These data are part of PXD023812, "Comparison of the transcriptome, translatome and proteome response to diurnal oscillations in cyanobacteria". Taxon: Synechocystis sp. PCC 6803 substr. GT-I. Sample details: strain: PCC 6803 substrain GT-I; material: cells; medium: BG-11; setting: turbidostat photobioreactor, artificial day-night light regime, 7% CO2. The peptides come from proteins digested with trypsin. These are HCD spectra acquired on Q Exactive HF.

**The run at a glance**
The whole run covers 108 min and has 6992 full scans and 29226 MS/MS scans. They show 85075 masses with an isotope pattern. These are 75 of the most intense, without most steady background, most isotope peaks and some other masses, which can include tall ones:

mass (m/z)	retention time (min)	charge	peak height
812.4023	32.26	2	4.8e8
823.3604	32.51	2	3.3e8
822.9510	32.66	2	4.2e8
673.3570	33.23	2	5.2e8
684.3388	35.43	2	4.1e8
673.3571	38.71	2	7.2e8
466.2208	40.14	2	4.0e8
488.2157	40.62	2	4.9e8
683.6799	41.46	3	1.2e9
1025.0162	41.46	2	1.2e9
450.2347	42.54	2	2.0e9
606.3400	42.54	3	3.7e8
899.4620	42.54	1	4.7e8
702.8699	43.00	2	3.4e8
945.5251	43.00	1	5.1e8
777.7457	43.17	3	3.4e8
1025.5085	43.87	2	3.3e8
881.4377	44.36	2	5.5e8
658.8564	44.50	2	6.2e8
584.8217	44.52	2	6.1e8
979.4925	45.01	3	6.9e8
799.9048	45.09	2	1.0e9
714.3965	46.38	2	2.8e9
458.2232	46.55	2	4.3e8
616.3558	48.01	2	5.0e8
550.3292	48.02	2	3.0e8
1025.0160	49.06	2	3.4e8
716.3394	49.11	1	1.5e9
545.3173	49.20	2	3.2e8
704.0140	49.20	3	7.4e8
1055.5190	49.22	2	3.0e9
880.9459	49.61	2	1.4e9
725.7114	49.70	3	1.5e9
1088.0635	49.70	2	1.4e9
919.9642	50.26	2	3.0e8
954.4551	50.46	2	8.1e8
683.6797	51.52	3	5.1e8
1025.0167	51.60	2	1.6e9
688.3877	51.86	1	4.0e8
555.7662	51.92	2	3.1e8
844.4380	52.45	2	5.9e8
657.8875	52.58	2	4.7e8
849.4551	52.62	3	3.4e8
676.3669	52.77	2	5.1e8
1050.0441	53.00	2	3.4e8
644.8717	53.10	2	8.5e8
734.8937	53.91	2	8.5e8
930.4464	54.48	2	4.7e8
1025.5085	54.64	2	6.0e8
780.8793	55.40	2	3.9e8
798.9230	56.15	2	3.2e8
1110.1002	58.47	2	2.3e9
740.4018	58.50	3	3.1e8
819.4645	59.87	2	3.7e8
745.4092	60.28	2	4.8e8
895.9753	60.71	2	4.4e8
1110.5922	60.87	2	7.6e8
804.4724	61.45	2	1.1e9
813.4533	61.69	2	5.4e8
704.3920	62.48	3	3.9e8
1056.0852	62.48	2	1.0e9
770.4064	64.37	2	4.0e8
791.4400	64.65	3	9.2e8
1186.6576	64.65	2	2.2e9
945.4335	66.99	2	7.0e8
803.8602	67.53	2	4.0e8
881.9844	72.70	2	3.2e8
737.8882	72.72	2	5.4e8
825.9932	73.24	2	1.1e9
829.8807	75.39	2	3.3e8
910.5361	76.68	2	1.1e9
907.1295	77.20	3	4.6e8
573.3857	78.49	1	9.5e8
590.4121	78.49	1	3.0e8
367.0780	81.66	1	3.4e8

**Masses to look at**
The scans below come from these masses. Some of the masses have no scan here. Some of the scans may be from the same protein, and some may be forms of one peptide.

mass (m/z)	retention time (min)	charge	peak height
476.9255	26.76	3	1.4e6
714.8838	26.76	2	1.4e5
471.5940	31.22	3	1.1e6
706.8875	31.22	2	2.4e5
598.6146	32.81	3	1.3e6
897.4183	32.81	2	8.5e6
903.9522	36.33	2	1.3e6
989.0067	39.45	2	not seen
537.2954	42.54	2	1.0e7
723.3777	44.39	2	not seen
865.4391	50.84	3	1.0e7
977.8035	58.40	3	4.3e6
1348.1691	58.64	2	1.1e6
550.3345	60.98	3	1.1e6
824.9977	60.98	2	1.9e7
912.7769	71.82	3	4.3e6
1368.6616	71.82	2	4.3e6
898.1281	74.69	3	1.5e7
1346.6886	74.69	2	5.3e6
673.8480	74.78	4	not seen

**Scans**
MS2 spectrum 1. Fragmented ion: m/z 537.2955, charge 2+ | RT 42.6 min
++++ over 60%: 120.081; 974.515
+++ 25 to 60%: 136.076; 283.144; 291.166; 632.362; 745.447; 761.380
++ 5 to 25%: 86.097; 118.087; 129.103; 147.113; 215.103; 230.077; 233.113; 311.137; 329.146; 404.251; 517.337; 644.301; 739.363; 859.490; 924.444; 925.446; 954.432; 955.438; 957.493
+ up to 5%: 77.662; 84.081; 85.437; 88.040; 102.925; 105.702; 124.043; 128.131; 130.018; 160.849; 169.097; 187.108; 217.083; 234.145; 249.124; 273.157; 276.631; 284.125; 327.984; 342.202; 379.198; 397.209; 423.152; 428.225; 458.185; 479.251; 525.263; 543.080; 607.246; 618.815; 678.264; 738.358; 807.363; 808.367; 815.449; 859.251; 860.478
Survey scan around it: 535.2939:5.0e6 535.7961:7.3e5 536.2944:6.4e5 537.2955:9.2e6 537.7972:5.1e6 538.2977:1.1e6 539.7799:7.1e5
Annotation: nothing assigned
Candidates, best first: not identified

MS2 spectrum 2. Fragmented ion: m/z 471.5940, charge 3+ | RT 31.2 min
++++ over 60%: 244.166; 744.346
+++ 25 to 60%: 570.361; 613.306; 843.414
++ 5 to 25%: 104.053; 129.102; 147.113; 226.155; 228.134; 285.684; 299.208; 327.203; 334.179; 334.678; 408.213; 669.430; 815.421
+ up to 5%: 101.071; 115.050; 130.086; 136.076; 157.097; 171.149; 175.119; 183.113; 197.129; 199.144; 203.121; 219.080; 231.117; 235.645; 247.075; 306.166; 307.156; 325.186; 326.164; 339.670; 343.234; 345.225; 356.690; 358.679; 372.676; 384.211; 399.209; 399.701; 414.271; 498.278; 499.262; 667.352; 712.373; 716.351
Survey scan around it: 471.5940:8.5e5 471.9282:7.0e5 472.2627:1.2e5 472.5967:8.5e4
Annotation:
mz,ion
101.071,immonium Q
104.053,immonium M
115.050,b2
129.102,y1-H2O
130.086,y1-NH3
147.113,y1
157.097,int. VG
171.149,int. VV-CO
197.129,int. VP
199.144,int. VV
203.121,int. MV-CO
219.080,int. DM-CO
226.155,y2-H2O
228.134,int. VGA
231.117,int. MV
244.166,y2
247.075,int. DM
285.684,y6^2+
307.156,b6^2+
325.186,int. GAVP
327.203,int. VVGA
343.234,y3
372.676,b7^2+
399.209,b4
414.271,y4
498.278,b5
499.262,int. QRVD
570.361,y6
613.306,b6
669.430,y7
716.351,a7
744.346,b7
815.421,a8
843.414,b8
Candidates, best first:
* GGQRVDMVVGAVPK (prob. 0.99)
From: Thioredoxin (trxA, P52231)

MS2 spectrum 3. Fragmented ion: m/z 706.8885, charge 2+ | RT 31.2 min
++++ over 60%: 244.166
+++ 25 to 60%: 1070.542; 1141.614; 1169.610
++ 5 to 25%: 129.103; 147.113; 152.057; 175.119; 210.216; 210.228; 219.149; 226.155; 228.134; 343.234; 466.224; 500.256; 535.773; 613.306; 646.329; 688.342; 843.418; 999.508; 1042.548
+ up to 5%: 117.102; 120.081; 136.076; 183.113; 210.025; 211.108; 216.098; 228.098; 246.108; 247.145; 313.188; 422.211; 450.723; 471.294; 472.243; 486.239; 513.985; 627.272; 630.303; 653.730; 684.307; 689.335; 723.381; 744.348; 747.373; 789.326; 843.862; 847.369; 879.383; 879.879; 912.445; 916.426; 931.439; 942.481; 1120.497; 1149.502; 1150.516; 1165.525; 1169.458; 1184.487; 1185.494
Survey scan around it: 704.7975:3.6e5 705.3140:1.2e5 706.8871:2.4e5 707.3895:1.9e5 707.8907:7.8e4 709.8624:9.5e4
Same neutral mass as scan 2, at another charge and at about the same time. Shared peaks include that scan's b6, b7, b8, y1, y2 and y3.
Annotation:
mz,ion
129.103,y1-H2O
147.113,y1
226.155,y2-H2O
228.134,int. VGA
244.166,y2
343.234,y3
422.211,b8^2+
471.294,y5
500.256,b10^2+
535.773,b11^2+
613.306,b6
744.348,b7
843.418,b8
942.481,b9
999.508,b10
1042.548,a11
1070.542,b11
1141.614,a12
1169.610,b12
Candidates, best first:
* GGQRVDMVVGAVPK (prob. 0.99)
From: Thioredoxin (trxA, P52231)

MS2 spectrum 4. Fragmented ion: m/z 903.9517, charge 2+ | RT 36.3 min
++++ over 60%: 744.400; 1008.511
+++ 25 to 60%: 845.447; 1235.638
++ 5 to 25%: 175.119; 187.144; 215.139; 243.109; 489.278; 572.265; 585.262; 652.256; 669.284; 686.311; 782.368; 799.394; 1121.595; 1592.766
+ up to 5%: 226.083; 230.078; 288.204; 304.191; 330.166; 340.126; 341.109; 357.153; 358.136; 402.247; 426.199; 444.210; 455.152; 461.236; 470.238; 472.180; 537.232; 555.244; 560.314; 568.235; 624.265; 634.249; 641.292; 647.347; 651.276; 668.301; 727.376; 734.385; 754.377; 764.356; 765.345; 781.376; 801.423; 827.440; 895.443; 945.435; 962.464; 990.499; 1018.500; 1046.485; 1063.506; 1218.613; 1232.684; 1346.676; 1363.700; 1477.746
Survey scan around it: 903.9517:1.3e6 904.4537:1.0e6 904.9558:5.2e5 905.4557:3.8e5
Annotation:
mz,ion
175.119,y1
187.144,a2
215.139,b2
230.078,int. DN
243.109,int. NQ
288.204,y2
330.166,b3
357.153,int. NQN
358.136,int. DNQ
402.247,y3
426.199,b4-H2O
444.210,b4
470.238,int. NQNI
472.180,int. DNQN
489.278,y4
555.244,b5-NH3
560.314,y5
572.265,b5
647.347,y6
668.301,b6-H2O
669.284,b6-NH3
686.311,b6
727.376,y7-NH3
744.400,y7
782.368,b7-NH3
799.394,b7
827.440,y8-H2O
845.447,y8
895.443,precursor-NH3^2+
945.435,b8-NH3
962.464,b8
990.499,y9-H2O
1008.511,y9
1046.485,b9-NH3
1063.506,b9
1121.595,y10
1218.613,y11-NH3
1235.638,y11
1346.676,y12-NH3
1363.700,y12
1477.746,y13
1592.766,y14
Candidates, best first:
* TLDNQNIYTPSASNIR (prob. 0.99)
From: Slr1407 protein (slr1407, P73593)

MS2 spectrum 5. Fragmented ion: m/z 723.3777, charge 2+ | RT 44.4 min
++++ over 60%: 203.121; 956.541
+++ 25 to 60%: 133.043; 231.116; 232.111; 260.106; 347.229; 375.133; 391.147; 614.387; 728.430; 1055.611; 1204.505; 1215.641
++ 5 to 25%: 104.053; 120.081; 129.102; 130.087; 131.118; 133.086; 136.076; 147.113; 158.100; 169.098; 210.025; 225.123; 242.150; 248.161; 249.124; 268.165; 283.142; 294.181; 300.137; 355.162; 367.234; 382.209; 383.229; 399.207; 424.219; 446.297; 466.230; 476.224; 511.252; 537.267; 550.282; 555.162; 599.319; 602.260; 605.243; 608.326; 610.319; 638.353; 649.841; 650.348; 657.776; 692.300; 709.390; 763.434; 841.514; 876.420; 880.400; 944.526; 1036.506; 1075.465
Annotation:
mz,ion
104.053,immonium M
129.102,y1-H2O
130.087,y1-NH3
133.043,immonium C(cam)
147.113,y1
169.098,int. PA
203.121,a2
231.116,b2
232.111,int. VC(cam)-CO
248.161,y2
260.106,int. VC(cam)
268.165,int. PAV
283.142,int. NPA
347.229,y3
367.234,int. PAVV
375.133,int. C(cam)VD
382.209,int. NPAV
391.147,b3
446.297,y4
599.319,y11-H2O^2+
605.243,b5
608.326,y11^2+
614.387,y6
728.430,y7
841.514,y8
956.541,y9
1055.611,y10
1215.641,y11
Candidates, best first:
* MVC(cam)VDINPAVVTK (prob. 0.99)
From: Bifunctional arginine dihydrolase/ornithine cyclodeaminase ArgZ (argZ, P74535)

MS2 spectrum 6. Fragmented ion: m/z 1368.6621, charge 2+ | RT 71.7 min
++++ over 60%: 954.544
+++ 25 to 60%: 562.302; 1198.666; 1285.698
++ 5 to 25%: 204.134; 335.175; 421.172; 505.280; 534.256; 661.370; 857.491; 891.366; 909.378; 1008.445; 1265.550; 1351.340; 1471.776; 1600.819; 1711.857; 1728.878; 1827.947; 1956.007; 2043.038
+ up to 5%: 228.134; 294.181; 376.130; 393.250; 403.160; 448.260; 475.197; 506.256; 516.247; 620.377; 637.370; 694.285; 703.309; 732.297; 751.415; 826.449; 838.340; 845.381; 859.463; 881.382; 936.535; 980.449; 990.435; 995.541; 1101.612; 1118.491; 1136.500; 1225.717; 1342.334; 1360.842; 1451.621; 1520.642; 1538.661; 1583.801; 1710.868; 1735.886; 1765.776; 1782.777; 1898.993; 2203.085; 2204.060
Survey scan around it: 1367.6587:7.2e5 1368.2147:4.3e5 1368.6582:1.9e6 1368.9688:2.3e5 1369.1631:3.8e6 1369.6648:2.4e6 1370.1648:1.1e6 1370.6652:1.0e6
Annotation:
mz,ion
204.134,y2
228.134,int. VQ
294.181,int. PPV
335.175,y3
376.130,int. C(cam)SGA
393.250,int. PPVV
403.160,b4-H2O
421.172,b4
448.260,y4
505.280,y5
516.247,b5-H2O
534.256,b5
562.302,y6
637.370,int. PFPPVV
661.370,y7
694.285,b6
838.340,b8
857.491,y9
881.382,a9
891.366,b9-H2O
909.378,b9
954.544,y10
980.449,a10
990.435,b10-H2O
1008.445,b10
1101.612,y11
1118.491,b11-H2O
1136.500,b11
1198.666,y12
1265.550,b12
1285.698,y13
1451.621,b13
1471.776,y14
1520.642,b14-H2O
1538.661,b14
1583.801,y15-NH3
1600.819,y15
1710.868,y16-H2O
1711.857,y16-NH3
1728.878,y16
1782.777,b16
1827.947,y17
1898.993,y18
1956.007,y19
2043.038,y20
2203.085,y21
Candidates, best first:
* SAFDLC(cam)SGAVQEWSPFPPVVGGLMGK (prob. 0.99)
From: Ferredoxin component (slr1205, P73355)

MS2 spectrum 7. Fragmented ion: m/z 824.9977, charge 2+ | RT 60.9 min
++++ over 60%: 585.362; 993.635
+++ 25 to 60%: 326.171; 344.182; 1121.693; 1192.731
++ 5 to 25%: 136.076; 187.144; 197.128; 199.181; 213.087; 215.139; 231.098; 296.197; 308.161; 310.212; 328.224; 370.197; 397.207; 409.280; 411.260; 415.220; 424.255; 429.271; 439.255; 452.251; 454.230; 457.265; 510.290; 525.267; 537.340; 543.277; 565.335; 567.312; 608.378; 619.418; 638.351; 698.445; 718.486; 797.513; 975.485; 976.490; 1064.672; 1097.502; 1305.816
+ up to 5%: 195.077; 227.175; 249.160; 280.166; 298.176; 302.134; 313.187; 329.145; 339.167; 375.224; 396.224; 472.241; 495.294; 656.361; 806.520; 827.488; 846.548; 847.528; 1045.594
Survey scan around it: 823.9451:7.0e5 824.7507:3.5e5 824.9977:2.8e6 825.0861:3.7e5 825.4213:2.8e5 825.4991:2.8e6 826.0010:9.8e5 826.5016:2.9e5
Annotation:
mz,ion
187.144,int. TL-CO
197.128,int. PV
199.181,int. LI-CO
213.087,b2-H2O
215.139,int. TL
227.175,int. LI
231.098,b2
296.197,int. PVV
310.212,int. VLP
313.187,int. IAGA
326.171,b3-H2O
328.224,int. TLI
344.182,b3
375.224,y3
409.280,int. PVVL
429.271,a4
439.255,b4-H2O
457.265,b4
510.290,b5-H2O
567.312,b6-H2O
585.362,y5
619.418,int. PVVLPL
638.351,b7-H2O
656.361,b7
698.445,y6
797.513,y7
993.635,y9
1064.672,y10
1121.693,y11
1192.731,y12
1305.816,y13
Candidates, best first:
* ETLIAGAPVVLPLVEK (prob. 0.99)
From: 1-deoxy-D-xylulose 5-phosphate reductoisomerase (dxr, Q55663)

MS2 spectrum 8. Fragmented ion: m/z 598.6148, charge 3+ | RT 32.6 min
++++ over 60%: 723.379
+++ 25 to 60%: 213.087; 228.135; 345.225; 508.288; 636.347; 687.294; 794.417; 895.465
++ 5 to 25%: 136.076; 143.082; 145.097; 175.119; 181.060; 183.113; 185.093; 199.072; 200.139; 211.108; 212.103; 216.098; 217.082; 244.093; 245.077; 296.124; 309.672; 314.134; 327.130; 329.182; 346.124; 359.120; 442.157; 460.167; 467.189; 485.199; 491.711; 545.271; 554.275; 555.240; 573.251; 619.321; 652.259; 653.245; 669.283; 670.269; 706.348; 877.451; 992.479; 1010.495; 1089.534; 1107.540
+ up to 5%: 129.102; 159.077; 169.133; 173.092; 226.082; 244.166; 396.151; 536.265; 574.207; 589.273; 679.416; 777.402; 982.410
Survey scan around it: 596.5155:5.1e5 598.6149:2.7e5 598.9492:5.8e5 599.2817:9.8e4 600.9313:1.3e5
Annotation:
mz,ion
136.076,immonium Y
145.097,int. TA-CO
159.077,int. AS
173.092,int. TA
175.119,y1
185.093,int. PN(deam)-CO
199.072,int. TD-H2O
200.139,a2
211.108,b2-NH3
212.103,int. NP
213.087,int. PN(deam)
216.098,int. NT
217.082,int. TD
226.082,int. EN-H2O
228.135,b2
244.093,int. EN
245.077,int. DE
296.124,int. PN(deam)T-H2O
314.134,int. PN(deam)T
327.130,int. NPN(deam)
329.182,b3
345.225,y3
346.124,int. TDE
359.120,int. DEN
460.167,int. NTDE
508.288,y4
545.271,y10-H2O^2+
554.275,y10^2+
555.240,b5-H2O
573.251,b5
619.321,y5-NH3
636.347,y5
669.283,b6-H2O
670.269,b6-NH3
687.294,b6
706.348,y6-NH3
723.379,y6
794.417,y7
877.451,y8-H2O
895.465,y8
982.410,b9-H2O
992.479,y9-H2O
1010.495,y9
1089.534,y10-H2O
1107.540,y10
Candidates, best first:
* LNTDENPN(deam)TASQYGIR (prob. 0.99)
From: Thioredoxin (trxA, P52231)

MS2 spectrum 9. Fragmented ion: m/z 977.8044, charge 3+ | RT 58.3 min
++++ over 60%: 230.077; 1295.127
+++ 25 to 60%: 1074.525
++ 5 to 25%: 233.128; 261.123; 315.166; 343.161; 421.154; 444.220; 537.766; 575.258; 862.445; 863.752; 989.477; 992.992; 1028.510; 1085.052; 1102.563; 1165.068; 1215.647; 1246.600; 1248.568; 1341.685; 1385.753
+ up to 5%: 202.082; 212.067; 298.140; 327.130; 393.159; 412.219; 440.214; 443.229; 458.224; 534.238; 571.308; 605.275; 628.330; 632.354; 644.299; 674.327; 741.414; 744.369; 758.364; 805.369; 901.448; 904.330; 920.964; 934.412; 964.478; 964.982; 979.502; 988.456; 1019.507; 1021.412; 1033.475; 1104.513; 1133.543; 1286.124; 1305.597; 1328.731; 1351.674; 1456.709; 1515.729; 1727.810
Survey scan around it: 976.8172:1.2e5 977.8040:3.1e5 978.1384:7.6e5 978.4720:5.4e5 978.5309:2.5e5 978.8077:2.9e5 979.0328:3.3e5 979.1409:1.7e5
Annotation:
mz,ion
202.082,a2
212.067,b2-H2O
230.077,b2
233.128,int. PY-CO
261.123,int. PY
315.166,a3
343.161,b3
412.219,a4
421.154,int. PYC(cam)
440.214,b4
534.238,int. IPYC(cam)
537.766,y9^2+
605.275,int. PYC(cam)LA
632.354,y5
744.369,y6-NH3
862.445,y7
863.752,y23^3+
901.448,y24^3+
920.964,y16^2+
964.478,y17^2+
964.982,y17^2+ M+1
992.992,y18^2+
1019.507,y19-H2O^2+
1028.510,y19^2+
1074.525,y9
1085.052,y20^2+
1165.068,y21^2+
1246.600,y22^2+
1286.124,y23-H2O^2+
1295.127,y23^2+
1341.685,y12
1351.674,y24^2+
1456.709,y13
Candidates, best first:
* N(deam)NIPYC(cam)LAGSIRDDGPLPDTEMNLVR (prob. 0.65)
* NN(deam)IPYC(cam)LAGSIRDDGPLPDTEMNLVR (prob. 0.35)
The doubt is over which residue is modified.
From: Bifunctional arginine dihydrolase/ornithine cyclodeaminase ArgZ (argZ, P74535)

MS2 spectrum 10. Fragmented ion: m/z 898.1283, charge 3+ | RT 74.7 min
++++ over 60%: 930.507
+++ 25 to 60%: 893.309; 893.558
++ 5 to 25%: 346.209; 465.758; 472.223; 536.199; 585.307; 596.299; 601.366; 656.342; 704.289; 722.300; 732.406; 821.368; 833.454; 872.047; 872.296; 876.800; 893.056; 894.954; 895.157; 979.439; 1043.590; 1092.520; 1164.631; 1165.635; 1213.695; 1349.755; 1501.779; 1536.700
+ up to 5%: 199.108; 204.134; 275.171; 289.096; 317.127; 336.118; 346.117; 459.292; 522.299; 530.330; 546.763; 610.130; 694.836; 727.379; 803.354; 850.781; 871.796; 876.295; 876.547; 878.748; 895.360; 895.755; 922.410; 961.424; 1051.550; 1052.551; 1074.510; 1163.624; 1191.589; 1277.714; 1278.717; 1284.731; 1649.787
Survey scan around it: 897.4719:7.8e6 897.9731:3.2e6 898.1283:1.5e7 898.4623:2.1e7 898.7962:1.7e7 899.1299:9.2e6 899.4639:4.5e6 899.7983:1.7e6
Annotation:
mz,ion
199.108,int. PT
204.134,y2
275.171,y3
289.096,int. GC(cam)A
317.127,int. VGC(cam)
336.118,b3
346.117,int. GC(cam)AG
346.209,y4
459.292,y5
465.758,y10^2+
472.223,int. PTMAA
522.299,y11^2+
530.330,y6
536.199,b5
585.307,int. PTMAAI
601.366,y7
704.289,b7-H2O
722.300,b7
732.406,y8
803.354,b8-H2O
821.368,b8
833.454,y9
922.410,b9
930.507,y10
961.424,b10-H2O
979.439,b10
1043.590,y11
1074.510,b11-H2O
1092.520,b11
1191.589,b12
1213.695,y13
1284.731,y14
1501.779,y16
1536.700,b16
1649.787,b17
Candidates, best first:
* YGDAESVVTGIVGC(cam)AGLLPTMAAIAAGK (prob. 0.99)
From: 1-deoxy-D-xylulose 5-phosphate reductoisomerase (dxr, Q55663)

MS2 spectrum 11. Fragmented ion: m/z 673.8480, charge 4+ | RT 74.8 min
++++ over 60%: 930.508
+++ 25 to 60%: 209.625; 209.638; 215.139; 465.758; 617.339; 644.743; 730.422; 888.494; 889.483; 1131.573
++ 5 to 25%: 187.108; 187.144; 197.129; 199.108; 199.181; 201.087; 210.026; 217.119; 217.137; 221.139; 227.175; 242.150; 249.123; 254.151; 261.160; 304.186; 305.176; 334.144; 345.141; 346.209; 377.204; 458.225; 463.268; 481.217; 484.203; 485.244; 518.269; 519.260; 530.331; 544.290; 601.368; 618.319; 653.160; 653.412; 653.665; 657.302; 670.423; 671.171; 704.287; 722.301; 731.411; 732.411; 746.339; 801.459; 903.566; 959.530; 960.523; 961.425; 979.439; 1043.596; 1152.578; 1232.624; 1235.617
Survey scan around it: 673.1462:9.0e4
Same neutral mass as scan 10, in a different charge state and at about the same time. Shared peaks include scan 10's b10, y4, y6, y7, y8, y10, y10^2+ and y11.
Annotation:
mz,ion
187.108,y2-NH3
242.150,int. AGL
346.209,y4
465.758,y10^2+
530.331,y6
601.368,y7
704.287,b7-H2O
722.301,b7
732.411,y8
930.508,y10
961.425,b10-H2O
979.439,b10
1043.596,y11
Candidates, best first:
* YGDAESVVTGIVGC(cam)AGLLPTMAAIAAGK (prob. 0.90)
From: 1-deoxy-D-xylulose 5-phosphate reductoisomerase (dxr, Q55663)

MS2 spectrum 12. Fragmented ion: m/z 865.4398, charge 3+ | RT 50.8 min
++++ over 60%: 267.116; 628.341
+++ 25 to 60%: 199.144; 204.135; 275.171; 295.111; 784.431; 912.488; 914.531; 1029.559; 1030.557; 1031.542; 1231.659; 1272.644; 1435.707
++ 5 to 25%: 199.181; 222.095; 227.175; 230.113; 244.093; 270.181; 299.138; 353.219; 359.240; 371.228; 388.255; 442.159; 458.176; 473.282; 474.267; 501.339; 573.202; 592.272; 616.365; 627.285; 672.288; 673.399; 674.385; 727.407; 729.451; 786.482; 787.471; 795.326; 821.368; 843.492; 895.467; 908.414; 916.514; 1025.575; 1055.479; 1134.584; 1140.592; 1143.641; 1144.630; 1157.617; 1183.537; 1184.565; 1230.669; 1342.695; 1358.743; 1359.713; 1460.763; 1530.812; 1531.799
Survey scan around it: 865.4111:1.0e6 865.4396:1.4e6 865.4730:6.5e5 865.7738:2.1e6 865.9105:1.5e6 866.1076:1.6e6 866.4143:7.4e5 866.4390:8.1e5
Annotation:
mz,ion
199.181,a2
227.175,b2
628.341,y6
727.407,y7
784.431,y8
895.467,y9-NH3
912.488,y9
1025.575,y10
1134.584,b11
1184.565,y22^2+
Candidates, best first:
* LLPADSEHSAIFQC(cam)LQGVPEGGLR (prob. 0.90)
From: 1-deoxy-D-xylulose 5-phosphate reductoisomerase (dxr, Q55663)
Likely interfering peptide: MYYDQDANLDLLAGK, 2+, precursor 865.41. Ions: y2 204.135, y3 275.171, b2 295.111, y4 388.255, b3 458.176, y5 501.339, b4 573.202, y6 616.365, y7 729.451, y8 843.492, y9 914.531, y10 1029.559, y11 1157.617, y12 1272.644, y13 1435.707

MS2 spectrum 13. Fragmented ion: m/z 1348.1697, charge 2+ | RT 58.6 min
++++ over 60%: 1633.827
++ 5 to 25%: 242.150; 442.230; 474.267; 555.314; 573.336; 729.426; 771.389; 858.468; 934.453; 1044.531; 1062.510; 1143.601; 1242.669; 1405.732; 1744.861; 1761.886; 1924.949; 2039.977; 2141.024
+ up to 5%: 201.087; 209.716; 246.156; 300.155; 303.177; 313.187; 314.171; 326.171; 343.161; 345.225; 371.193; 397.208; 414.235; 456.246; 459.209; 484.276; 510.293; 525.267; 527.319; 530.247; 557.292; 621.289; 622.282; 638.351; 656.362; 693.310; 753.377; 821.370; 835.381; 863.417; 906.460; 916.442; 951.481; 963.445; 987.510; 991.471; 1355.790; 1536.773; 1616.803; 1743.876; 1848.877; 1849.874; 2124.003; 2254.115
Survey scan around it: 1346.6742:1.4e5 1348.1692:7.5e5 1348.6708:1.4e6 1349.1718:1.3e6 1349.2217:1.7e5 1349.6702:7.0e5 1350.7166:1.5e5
Annotation:
mz,ion
201.087,int. AE
242.150,b3
246.156,y2
300.155,int. VAE
313.187,b4
314.171,int. AEL
345.225,y3
371.193,int. AVAE
414.235,a5
442.230,b5
459.209,int. ELTD
474.267,y4
527.319,a6
555.314,b6
573.336,y5
638.351,b7-H2O
656.362,b7
729.426,y7
753.377,b8-H2O
771.389,b8
858.468,y8
906.460,a9
916.442,b9-H2O
934.453,b9
987.510,y9
1044.531,y10
1062.510,b10
1143.601,y11
1242.669,y12
1405.732,y13
1536.773,y14
1616.803,y15-NH3
1633.827,y15
1743.876,y16-H2O
1744.861,y16-NH3
1761.886,y16
1924.949,y17
2039.977,y18
2124.003,y19-NH3
2141.024,y19
2254.115,y20
Candidates, best first:
* AAVAELTDYQPMYVVGEEGVVEVAR (prob. 0.99)
From: 1-deoxy-D-xylulose 5-phosphate reductoisomerase (dxr, Q55663)

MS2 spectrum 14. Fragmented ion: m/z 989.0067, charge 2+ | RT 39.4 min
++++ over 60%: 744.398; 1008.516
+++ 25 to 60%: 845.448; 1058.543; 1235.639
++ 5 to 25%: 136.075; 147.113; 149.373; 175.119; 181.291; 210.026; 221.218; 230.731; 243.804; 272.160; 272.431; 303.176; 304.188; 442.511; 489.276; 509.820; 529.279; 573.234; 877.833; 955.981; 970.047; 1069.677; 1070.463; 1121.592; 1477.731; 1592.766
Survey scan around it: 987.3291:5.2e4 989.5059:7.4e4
Against scan 4, this peptide measures about 170.11 Da heavier. Shared peaks include scan 4's y4, y7, y8, y9, y10, y11, y13 and y14.
Annotation:
mz,ion
136.075,immonium Y
175.119,y1
272.160,b3
489.276,y4
744.398,y7
845.448,y8
1008.516,y9
1121.592,y10
1235.639,y11
1477.731,y13
1592.766,y14
Candidates, best first:
* VATLDNQNIYTPSASNIR (prob. 0.99)
From: Slr1407 protein (slr1407, P73593)

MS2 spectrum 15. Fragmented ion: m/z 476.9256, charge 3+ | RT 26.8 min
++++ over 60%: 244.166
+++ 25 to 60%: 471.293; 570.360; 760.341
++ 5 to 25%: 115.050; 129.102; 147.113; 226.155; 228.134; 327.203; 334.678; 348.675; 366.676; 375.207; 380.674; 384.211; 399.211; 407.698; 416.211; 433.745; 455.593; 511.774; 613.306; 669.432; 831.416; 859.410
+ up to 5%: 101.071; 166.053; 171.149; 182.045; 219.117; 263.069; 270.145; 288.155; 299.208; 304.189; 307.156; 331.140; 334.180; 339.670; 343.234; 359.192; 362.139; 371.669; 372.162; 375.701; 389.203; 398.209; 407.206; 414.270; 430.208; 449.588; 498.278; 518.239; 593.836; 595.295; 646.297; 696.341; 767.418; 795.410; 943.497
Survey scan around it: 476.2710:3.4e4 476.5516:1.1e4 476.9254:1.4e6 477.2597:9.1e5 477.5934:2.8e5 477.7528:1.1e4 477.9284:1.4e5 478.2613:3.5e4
Compared with scan 3, this peptide measures about 15.99 Da heavier. The peaks in common include that scan's b6, y1, y2, y3 and y5. Moved by the same mass, divided by the ion's charge: scan 3's b7 to 760.341, b8 to 859.410, b8^2+ to 430.208.
Annotation:
mz,ion
101.071,immonium Q
115.050,b2
129.102,y1-H2O
147.113,y1
226.155,y2-H2O
228.134,int. VGA
244.166,y2
263.069,int. DM(ox)
307.156,b6^2+
327.203,int. VVGA
343.234,y3
362.139,int. VDM(ox)
371.669,b7-H2O^2+
372.162,b7-NH3^2+
380.674,b7^2+
399.211,b4
414.270,y4
430.208,b8^2+
455.593,precursor-CH4SO^3+
471.293,y5
498.278,b5
518.239,int. RVDM(ox)
570.360,y6
593.836,y11^2+
595.295,b6-H2O
613.306,b6
669.432,y7
696.341,b7-CH4SO
760.341,b7
795.410,b8-CH4SO
831.416,a8
859.410,b8
Candidates, best first:
* GGQRVDM(ox)VVGAVPK (prob. 0.99)
From: Thioredoxin (trxA, P52231)

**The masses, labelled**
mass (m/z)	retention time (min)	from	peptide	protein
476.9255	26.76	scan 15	GGQRVDM(ox)VVGAVPK	trxA
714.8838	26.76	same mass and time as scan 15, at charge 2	GGQRVDM(ox)VVGAVPK	trxA
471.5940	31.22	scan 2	GGQRVDMVVGAVPK	trxA
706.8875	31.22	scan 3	GGQRVDMVVGAVPK	trxA
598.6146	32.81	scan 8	LNTDENPN(deam)TASQYGIR	trxA
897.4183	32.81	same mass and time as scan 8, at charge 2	LNTDENPN(deam)TASQYGIR	trxA
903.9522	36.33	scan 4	TLDNQNIYTPSASNIR	Slr1407 protein (P73593)
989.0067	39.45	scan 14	VATLDNQNIYTPSASNIR	Slr1407 protein (P73593)
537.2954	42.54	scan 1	unlabelled	-
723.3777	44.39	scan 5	MVC(cam)VDINPAVVTK	argZ
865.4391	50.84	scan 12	LLPADSEHSAIFQC(cam)LQGVPEGGLR	dxr
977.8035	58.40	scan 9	N(deam)NIPYC(cam)LAGSIRDDGPLPDTEMNLVR (site uncertain)	argZ
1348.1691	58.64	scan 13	AAVAELTDYQPMYVVGEEGVVEVAR	dxr
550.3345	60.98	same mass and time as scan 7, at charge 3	ETLIAGAPVVLPLVEK	dxr
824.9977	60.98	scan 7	ETLIAGAPVVLPLVEK	dxr
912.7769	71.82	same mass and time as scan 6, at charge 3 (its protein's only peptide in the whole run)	SAFDLC(cam)SGAVQEWSPFPPVVGGLMGK	Ferredoxin component (P73355) (rests on one peptide)
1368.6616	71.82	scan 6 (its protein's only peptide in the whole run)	SAFDLC(cam)SGAVQEWSPFPPVVGGLMGK	Ferredoxin component (P73355) (rests on one peptide)
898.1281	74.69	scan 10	YGDAESVVTGIVGC(cam)AGLLPTMAAIAAGK	dxr
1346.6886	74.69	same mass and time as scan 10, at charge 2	YGDAESVVTGIVGC(cam)AGLLPTMAAIAAGK	dxr
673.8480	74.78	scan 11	YGDAESVVTGIVGC(cam)AGLLPTMAAIAAGK	dxr

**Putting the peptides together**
- Scans 2, 3, 8 and 15: 2 peptides of Thioredoxin (trxA, P52231). These scans cover residues 58-73 and 83-96 of its 107 residues.
- Scans 4 and 14: 2 peptides of Slr1407 protein (slr1407, P73593). These scans cover residues 38-55 of its 289 residues.
- Scans 5 and 9: 2 peptides of Bifunctional arginine dihydrolase/ornithine cyclodeaminase ArgZ (argZ, P74535). These scans cover residues 591-616 and 653-665 of its 705 residues.
- Scans 7, 10, 11, 12 and 13: 4 peptides of 1-deoxy-D-xylulose 5-phosphate reductoisomerase (dxr, Q55663). These scans cover residues 68-120, 128-143 and 148-171 of its 394 residues.